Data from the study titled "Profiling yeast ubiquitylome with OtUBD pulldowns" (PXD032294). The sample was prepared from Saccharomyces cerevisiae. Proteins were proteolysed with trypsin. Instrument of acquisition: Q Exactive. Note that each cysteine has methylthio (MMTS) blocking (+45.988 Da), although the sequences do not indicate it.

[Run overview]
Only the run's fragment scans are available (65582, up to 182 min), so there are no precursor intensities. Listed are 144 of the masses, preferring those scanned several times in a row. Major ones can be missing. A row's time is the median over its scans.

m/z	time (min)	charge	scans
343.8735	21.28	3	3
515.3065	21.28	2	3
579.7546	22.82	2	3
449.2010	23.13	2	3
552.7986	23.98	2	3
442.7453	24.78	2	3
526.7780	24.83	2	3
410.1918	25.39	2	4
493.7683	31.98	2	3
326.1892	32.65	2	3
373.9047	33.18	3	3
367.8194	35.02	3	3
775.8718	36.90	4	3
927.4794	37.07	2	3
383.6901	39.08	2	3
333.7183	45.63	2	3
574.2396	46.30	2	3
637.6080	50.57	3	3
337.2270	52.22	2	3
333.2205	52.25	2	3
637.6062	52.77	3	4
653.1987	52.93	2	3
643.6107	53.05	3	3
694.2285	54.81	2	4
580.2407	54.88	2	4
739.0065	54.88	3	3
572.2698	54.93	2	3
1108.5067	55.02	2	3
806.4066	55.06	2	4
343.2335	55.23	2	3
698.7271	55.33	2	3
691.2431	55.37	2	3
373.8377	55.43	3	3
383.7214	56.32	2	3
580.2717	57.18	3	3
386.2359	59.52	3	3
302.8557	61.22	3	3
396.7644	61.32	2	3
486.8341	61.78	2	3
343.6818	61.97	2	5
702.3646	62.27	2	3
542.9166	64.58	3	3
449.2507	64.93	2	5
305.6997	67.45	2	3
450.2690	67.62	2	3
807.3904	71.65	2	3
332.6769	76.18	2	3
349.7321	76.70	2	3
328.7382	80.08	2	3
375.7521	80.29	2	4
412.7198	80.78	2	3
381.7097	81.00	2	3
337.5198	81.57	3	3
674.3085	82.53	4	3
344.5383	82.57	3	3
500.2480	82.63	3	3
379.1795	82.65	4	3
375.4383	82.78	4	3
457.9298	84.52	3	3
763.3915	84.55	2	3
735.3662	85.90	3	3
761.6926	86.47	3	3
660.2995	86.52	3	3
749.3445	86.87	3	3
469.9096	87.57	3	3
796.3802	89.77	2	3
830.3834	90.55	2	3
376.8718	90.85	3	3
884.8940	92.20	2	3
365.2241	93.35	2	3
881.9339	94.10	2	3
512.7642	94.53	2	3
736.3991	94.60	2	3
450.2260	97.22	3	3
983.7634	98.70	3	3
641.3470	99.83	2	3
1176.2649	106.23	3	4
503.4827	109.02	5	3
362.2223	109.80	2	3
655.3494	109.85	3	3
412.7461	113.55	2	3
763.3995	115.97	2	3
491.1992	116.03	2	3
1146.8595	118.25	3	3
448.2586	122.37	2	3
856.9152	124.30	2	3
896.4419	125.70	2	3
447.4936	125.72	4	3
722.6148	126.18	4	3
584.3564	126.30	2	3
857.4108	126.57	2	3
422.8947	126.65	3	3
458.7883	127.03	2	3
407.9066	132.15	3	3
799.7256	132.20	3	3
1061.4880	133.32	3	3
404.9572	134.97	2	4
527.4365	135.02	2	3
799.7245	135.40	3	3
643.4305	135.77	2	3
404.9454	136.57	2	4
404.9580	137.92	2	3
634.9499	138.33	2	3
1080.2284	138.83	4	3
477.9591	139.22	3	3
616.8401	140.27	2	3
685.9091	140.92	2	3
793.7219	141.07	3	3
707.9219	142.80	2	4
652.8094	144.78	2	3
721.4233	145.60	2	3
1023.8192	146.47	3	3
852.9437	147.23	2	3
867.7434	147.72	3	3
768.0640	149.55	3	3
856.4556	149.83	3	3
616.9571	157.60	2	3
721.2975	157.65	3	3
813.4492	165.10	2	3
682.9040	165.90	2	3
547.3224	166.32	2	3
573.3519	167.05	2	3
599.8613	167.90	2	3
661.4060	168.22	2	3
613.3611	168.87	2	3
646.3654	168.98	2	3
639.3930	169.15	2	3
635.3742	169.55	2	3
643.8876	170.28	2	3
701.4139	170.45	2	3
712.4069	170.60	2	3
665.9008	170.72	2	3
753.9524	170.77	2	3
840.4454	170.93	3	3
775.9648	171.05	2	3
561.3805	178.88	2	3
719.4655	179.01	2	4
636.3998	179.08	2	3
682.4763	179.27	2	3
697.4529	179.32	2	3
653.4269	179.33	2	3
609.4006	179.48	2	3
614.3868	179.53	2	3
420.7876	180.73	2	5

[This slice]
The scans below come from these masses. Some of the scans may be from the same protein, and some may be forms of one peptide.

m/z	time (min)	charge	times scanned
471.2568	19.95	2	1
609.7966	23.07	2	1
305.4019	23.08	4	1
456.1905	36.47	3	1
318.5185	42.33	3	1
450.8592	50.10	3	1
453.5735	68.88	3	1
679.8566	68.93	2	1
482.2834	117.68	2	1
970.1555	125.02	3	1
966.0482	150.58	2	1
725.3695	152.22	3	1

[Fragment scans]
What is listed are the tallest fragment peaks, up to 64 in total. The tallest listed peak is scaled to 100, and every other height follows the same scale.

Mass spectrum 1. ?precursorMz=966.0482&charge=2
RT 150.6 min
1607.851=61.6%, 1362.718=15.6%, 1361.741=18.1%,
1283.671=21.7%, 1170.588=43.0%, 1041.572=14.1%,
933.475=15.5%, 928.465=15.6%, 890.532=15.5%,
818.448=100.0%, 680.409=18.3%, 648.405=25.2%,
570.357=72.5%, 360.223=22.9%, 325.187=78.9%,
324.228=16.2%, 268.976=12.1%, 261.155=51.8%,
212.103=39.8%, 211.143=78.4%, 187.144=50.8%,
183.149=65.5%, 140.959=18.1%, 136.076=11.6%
ID: IPLPNIIEIDDQPIVNK
Est. probability: 99%
What each peak is: 183.149 is a2 | 211.143 is b2 | 212.103 is int PN | 261.155 is y2 | 324.228 is b3 | 325.187 is int LPN | 360.223 is y3 | 570.357 is y5 | 648.405 is b6 | 890.532 is b8 | 928.465 is y8 | 1041.572 is y9 | 1170.588 is y10 | 1283.671 is y11 | 1361.741 is b12 | 1607.851 is y14

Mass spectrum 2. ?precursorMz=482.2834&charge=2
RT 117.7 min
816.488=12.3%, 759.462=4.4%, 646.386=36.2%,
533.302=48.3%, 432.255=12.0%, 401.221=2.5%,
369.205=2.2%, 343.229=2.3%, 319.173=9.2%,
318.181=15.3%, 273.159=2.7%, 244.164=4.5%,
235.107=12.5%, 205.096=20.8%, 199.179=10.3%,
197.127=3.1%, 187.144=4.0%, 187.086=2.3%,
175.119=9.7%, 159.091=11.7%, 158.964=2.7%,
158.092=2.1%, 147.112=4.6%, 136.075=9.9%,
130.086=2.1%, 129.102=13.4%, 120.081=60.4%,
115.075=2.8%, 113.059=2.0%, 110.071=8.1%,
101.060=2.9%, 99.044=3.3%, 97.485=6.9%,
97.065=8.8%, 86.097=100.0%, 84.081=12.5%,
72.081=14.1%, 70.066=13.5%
ID: FGLLTIGSR
Est. probability: 99%
What each peak is: 86.097 is L/I immonium | 120.081 is F immonium | 158.092 is y1-17 | 175.119 is y1 | 187.086 is b2-18 | 205.096 is b2 | 318.181 is b3 | 319.173 is y3 | 432.255 is y4 | 533.302 is y5 | 646.386 is y6 | 759.462 is y7 | 816.488 is y8

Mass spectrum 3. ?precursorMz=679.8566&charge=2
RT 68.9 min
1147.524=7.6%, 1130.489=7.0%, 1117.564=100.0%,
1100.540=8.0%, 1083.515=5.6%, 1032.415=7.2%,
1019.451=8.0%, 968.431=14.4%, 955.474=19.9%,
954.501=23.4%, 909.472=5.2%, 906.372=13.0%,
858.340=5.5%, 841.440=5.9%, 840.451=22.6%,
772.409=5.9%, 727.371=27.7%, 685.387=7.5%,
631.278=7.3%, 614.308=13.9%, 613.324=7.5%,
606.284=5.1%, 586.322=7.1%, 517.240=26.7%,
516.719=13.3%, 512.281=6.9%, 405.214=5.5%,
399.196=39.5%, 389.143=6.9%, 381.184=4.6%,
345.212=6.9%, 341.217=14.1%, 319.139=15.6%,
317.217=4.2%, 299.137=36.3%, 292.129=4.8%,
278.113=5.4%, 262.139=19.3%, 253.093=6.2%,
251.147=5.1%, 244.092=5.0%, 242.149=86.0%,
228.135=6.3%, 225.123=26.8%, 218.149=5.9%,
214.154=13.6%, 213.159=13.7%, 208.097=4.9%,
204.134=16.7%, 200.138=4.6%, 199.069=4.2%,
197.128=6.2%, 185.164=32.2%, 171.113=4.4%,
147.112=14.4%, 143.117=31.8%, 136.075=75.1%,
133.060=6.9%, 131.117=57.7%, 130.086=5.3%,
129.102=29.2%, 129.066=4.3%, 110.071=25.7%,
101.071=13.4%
ID: IQYNLNTLHDK
Est. probability: 99%
What each peak is: 101.071 is Q immonium | 110.071 is H immonium | 129.102 is y1-18 | 130.086 is y1-17 | 136.075 is Y immonium | 147.112 is y1 | 200.138 is int NL-28 | 214.154 is a2 | 225.123 is b2-17 | 228.135 is int NL | 242.149 is b2 | 251.147 is int LH | 253.093 is int HD | 262.139 is y2 | 278.113 is int YN | 292.129 is int QY | 381.184 is y3-18 | 399.196 is y3 | 405.214 is b3 | 512.281 is y4 | 613.324 is y5 | 614.308 is y10-18(2+) | 727.371 is y6 | 840.451 is y7 | 954.501 is y8 | 1100.540 is y9-17 | 1117.564 is y9

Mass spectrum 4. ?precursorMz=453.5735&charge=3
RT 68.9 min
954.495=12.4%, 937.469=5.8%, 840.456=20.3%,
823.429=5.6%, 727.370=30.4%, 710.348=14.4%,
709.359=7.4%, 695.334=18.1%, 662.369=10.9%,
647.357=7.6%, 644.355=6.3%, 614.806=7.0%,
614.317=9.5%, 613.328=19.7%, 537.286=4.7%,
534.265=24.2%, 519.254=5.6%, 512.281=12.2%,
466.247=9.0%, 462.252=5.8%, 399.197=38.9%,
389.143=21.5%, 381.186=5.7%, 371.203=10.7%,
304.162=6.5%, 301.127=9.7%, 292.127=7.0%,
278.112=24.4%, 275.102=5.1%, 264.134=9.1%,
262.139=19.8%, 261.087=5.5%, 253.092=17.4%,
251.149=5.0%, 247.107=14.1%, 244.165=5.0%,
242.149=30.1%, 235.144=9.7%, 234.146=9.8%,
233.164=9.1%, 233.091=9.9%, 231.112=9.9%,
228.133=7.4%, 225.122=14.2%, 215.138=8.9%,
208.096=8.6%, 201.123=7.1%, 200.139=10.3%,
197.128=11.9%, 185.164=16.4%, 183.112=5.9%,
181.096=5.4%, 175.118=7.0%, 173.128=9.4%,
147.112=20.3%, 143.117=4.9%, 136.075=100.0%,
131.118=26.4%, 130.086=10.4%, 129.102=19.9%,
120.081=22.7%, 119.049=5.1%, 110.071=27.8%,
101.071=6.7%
The same neutral mass as scan 3, in a different charge state and at about the same time. The peaks in common include scan 3's y1, y2, y3, y4, y5, y6, y7 and y8.
ID: IQYNLNTLHDK
Est. probability: 99%
What each peak is: 101.071 is Q immonium | 110.071 is H immonium | 129.102 is y1-18 | 130.086 is y1-17 | 136.075 is Y immonium | 147.112 is y1 | 197.128 is int TL-18 | 200.139 is int NL-28 | 215.138 is int TL | 225.122 is b2-17 | 228.133 is int NL | 242.149 is b2 | 251.149 is int LH | 253.092 is int HD | 262.139 is y2 | 264.134 is int QY-28 | 278.112 is int YN | 292.127 is int QY | 381.186 is y3-18 | 399.197 is y3 | 512.281 is y4 | 519.254 is b4 | 613.328 is y5 | 709.359 is y6-18 | 710.348 is y6-17 | 727.370 is y6 | 823.429 is y7-17 | 840.456 is y7 | 937.469 is y8-17 | 954.495 is y8

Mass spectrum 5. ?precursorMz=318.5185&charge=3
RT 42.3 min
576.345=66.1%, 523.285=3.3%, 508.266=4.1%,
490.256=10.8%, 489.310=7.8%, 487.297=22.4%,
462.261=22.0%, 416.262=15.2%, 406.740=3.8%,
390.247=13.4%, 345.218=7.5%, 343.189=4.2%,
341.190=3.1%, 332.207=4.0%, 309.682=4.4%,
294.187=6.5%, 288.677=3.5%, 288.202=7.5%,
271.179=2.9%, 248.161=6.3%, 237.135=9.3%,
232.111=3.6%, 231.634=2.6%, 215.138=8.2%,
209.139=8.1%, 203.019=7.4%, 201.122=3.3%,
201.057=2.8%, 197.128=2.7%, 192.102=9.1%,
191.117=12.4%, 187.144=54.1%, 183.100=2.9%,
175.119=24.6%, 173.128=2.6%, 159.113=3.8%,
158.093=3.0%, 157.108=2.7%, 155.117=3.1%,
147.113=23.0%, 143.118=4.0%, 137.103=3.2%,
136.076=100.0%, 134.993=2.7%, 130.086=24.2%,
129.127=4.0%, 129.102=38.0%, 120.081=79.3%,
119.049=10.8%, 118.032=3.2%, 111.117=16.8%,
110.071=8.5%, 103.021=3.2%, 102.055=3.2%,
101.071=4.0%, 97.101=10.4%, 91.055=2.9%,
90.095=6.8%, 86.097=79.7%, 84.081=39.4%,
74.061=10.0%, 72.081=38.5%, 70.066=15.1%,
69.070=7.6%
ID: YTISVSKR
Est. probability: 95%
What each peak is: 72.081 is V immonium | 74.061 is T immonium | 84.081 is K-17 immonium | 86.097 is L/I immonium | 136.076 is Y immonium | 157.108 is y1-18 | 158.093 is y1-17 | 175.119 is y1 | 288.677 is y5(2+) | 345.218 is y6(2+) | 390.247 is y3 | 489.310 is y4 | 576.345 is y5

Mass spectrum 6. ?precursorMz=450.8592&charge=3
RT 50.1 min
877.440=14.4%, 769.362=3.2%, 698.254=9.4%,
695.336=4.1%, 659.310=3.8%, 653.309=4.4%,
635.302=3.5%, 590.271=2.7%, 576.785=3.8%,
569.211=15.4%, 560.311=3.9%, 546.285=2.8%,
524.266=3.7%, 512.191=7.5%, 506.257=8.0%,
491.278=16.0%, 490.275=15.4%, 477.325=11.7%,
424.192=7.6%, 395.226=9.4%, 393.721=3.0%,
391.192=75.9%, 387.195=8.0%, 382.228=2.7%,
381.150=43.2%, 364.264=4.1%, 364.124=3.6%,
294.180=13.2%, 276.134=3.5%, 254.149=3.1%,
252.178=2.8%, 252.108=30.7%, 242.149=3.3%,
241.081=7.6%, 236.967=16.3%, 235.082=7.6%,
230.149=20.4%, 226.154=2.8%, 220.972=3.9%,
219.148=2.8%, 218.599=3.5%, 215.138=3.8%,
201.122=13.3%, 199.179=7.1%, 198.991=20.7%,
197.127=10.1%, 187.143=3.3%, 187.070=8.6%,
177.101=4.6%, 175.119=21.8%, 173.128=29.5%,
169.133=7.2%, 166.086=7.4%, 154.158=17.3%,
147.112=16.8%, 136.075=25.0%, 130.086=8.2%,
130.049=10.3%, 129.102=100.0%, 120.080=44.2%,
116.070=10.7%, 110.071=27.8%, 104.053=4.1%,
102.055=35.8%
ID: NHEMGEEETKF
Est. probability: 99%
What each peak is: 102.055 is E immonium | 104.053 is M immonium | 110.071 is H immonium | 120.080 is F immonium | 166.086 is y1 | 235.082 is b2-17 | 252.108 is b2 | 294.180 is y2 | 364.124 is b3-17 | 381.150 is b3 | 395.226 is y3 | 506.257 is y4-18 | 512.191 is b4 | 524.266 is y4 | 569.211 is b5 | 635.302 is y5-18 | 653.309 is y5 | 698.254 is b6

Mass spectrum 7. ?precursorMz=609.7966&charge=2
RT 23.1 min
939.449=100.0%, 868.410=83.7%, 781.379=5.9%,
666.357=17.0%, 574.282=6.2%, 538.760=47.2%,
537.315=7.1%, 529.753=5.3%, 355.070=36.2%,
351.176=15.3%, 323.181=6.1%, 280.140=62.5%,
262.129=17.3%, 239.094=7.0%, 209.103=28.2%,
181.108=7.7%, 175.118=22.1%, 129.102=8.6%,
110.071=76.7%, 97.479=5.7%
ID: AAHASDESFKR
Est. probability: 99%
What each peak is: 110.071 is H immonium | 175.118 is y1 | 181.108 is int AH-28 | 209.103 is int AH | 262.129 is b3-18 | 280.140 is b3 | 323.181 is a4 | 351.176 is b4 | 529.753 is y9-18(2+) | 537.315 is y4 | 538.760 is y9(2+) | 574.282 is y10(2+) | 666.357 is y5 | 781.379 is y6 | 868.410 is y7 | 939.449 is y8

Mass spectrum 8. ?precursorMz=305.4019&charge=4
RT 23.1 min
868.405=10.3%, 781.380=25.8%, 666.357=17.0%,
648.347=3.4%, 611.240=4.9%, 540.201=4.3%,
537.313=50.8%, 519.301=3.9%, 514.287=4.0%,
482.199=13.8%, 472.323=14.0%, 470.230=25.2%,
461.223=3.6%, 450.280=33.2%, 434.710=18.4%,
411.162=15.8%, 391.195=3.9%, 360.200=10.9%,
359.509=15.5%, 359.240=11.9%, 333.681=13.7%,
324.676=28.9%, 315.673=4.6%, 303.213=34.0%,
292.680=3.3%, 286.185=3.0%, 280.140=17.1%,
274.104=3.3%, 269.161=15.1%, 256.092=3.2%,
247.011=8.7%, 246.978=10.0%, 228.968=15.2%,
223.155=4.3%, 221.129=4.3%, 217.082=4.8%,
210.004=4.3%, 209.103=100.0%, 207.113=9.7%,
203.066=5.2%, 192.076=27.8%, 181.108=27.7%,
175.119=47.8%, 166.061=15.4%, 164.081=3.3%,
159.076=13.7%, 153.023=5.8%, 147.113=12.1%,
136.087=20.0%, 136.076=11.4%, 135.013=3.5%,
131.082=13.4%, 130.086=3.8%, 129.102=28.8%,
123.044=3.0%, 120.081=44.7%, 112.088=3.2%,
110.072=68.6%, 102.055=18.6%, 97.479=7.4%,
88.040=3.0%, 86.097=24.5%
The same neutral mass as scan 7, at another charge and at about the same time. Recurring here: that scan's b3, y1, y4, y5, y6 and y7.
ID: AAHASDESFKR
Est. probability: 99%
What each peak is: 88.040 is D immonium | 102.055 is E immonium | 110.072 is H immonium | 112.088 is R-17 immonium | 120.081 is F immonium | 131.082 is int AS-28 | 159.076 is int AS | 175.119 is y1 | 181.108 is int AH-28 | 203.066 is int SD | 209.103 is int AH | 217.082 is int ES | 256.092 is int ASD-18 | 269.161 is y4(2+) | 274.104 is int ASD | 280.140 is b3 | 286.185 is y2-17 | 303.213 is y2 | 324.676 is y5-18(2+) | 333.681 is y5(2+) | 359.509 is y9(3+) | 391.195 is y6(2+) | 411.162 is int HASD | 434.710 is y7(2+) | 450.280 is y3 | 461.223 is y8-18(2+) | 470.230 is y8(2+) | 519.301 is y4-18 | 537.313 is y4 | 648.347 is y5-18 | 666.357 is y5 | 781.380 is y6 | 868.405 is y7

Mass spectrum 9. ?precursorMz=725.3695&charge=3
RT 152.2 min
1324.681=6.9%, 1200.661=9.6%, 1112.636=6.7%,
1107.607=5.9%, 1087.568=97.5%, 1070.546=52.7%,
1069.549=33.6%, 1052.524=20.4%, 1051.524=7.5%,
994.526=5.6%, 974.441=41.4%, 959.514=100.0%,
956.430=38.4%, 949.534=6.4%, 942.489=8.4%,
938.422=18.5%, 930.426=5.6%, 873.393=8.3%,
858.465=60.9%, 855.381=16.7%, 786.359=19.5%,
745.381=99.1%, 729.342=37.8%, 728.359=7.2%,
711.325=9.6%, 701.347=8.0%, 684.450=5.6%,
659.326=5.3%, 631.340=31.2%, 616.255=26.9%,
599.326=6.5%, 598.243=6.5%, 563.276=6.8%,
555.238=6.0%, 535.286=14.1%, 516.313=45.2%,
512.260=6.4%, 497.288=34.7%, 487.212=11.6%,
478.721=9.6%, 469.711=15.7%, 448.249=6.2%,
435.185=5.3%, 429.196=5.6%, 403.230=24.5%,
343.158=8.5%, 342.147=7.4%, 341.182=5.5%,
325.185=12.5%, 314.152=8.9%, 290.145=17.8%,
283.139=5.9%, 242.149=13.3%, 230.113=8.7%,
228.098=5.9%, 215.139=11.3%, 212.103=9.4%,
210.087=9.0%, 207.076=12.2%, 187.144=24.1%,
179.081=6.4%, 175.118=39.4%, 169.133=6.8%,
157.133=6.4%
ID: DGKGEEIGSTIQTLNDLIDR
Est. probability: 99%
What each peak is: 175.118 is y1 | 187.144 is int TI-28 | 212.103 is int QT-18 | 215.139 is int TI | 230.113 is int QT | 242.149 is int IQ | 283.139 is b3-18 | 290.145 is y2 | 343.158 is int LND | 403.230 is y3 | 429.196 is int GEEI | 478.721 is b10-18(2+) | 487.212 is b5 | 516.313 is y4 | 535.286 is y9-18(2+) | 598.243 is b6-18 | 616.255 is b6 | 631.340 is y5 | 701.347 is a7 | 711.325 is b7-18 | 728.359 is y6-17 | 729.342 is b7 | 745.381 is y6 | 786.359 is b8 | 855.381 is b9-18 | 858.465 is y7 | 873.393 is b9 | 942.489 is y8-17 | 956.430 is b10-18 | 959.514 is y8 | 974.441 is b10 | 1070.546 is y9-17 | 1087.568 is y9 | 1200.661 is y10

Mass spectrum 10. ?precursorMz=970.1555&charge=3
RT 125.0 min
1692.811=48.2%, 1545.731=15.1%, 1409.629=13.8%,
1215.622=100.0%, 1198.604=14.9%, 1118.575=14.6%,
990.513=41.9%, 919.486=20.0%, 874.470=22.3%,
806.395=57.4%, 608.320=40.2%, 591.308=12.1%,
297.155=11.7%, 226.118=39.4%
ID: GILPDTPHVINDDSAFPQAINTTQQSK isolated at M+1
Est. probability: 90%
What each peak is: 226.118 is int PQ | 297.155 is int PQA | 591.308 is y5 | 608.320 is y11(2+) | 806.395 is y7 | 919.486 is y8 | 990.513 is y9 | 1118.575 is y10 | 1198.604 is y11-17 | 1215.622 is y11 | 1545.731 is b15 | 1692.811 is b16

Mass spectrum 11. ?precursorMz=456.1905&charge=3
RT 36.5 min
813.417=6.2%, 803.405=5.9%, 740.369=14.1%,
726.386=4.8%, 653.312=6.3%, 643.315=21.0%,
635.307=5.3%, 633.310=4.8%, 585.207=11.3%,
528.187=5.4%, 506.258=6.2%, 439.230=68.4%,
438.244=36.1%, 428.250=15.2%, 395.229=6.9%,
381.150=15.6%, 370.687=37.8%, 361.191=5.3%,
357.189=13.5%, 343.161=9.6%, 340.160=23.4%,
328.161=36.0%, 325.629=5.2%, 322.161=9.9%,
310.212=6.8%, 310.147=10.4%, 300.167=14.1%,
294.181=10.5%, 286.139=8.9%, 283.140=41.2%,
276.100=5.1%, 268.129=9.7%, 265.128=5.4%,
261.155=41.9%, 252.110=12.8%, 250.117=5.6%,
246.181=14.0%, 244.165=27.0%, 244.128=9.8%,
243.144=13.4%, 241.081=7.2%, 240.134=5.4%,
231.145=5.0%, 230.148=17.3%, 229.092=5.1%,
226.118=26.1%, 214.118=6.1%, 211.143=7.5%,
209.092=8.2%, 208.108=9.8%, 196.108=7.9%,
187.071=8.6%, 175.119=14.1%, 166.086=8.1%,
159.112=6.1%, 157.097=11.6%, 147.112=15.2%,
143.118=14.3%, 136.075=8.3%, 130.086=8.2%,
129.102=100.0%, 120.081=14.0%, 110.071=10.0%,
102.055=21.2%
Against scan 6, the neutral mass is about 15.99 Da heavier. Shared peaks include scan 6's b2, b3, y1, y2, y3 and y5. Shifted by that mass: that scan's b4 to 528.187, b5 to 585.207.
ID: NHEM[Oxidation]GEEETKF
Est. probability: 90%
What each peak is: 102.055 is E immonium | 110.071 is H immonium | 120.081 is F immonium | 166.086 is y1 | 252.110 is b2 | 294.181 is y2 | 381.150 is b3 | 395.229 is y3 | 506.258 is y4-18 | 528.187 is b4 | 585.207 is b5 | 635.307 is y5-18 | 653.312 is y5

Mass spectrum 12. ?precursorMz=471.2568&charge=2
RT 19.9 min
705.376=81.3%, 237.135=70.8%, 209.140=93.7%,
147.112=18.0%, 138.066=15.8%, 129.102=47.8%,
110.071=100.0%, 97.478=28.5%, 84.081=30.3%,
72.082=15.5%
ID: HVITENTK
Est. probability: 70%
What each peak is: 72.082 is V immonium | 84.081 is K-17 immonium | 110.071 is H immonium | 129.102 is y1-18 | 147.112 is y1 | 209.140 is a2 | 237.135 is b2 | 705.376 is y6

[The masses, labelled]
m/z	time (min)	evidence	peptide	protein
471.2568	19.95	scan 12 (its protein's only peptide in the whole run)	HVITENTK (uncertain)	DUF1, if the peptide is right (rests on one peptide)
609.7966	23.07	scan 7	AAHASDESFKR	TCB1
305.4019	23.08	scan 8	AAHASDESFKR	TCB1
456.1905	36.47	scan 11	NHEM[Oxidation]GEEETKF	TCB1
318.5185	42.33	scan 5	YTISVSKR	TCB1
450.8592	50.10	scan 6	NHEMGEEETKF	TCB1
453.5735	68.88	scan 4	IQYNLNTLHDK	TCB1
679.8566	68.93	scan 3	IQYNLNTLHDK	TCB1
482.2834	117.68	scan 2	FGLLTIGSR	ATG26
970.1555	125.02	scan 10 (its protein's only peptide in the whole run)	GILPDTPHVINDDSAFPQAINTTQQSK isolated at M+1	DUF1 (rests on one peptide)
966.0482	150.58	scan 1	IPLPNIIEIDDQPIVNK	ATG26
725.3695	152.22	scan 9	DGKGEEIGSTIQTLNDLIDR	TCB1

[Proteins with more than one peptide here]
- Scans 1 and 2: 2 peptides of Sterol 3-beta-glucosyltransferase (ATG26, Q06321). These scans cover residues 350-366 and 742-750 of its 1198 residues.
- Scans 3, 4, 5, 6, 7, 8, 9 and 11: 5 peptides of Tricalbin-1 (TCB1, Q12466). These scans cover residues 48-58, 470-480, 597-616, 1119-1126 and 1176-1186 of its 1186 residues.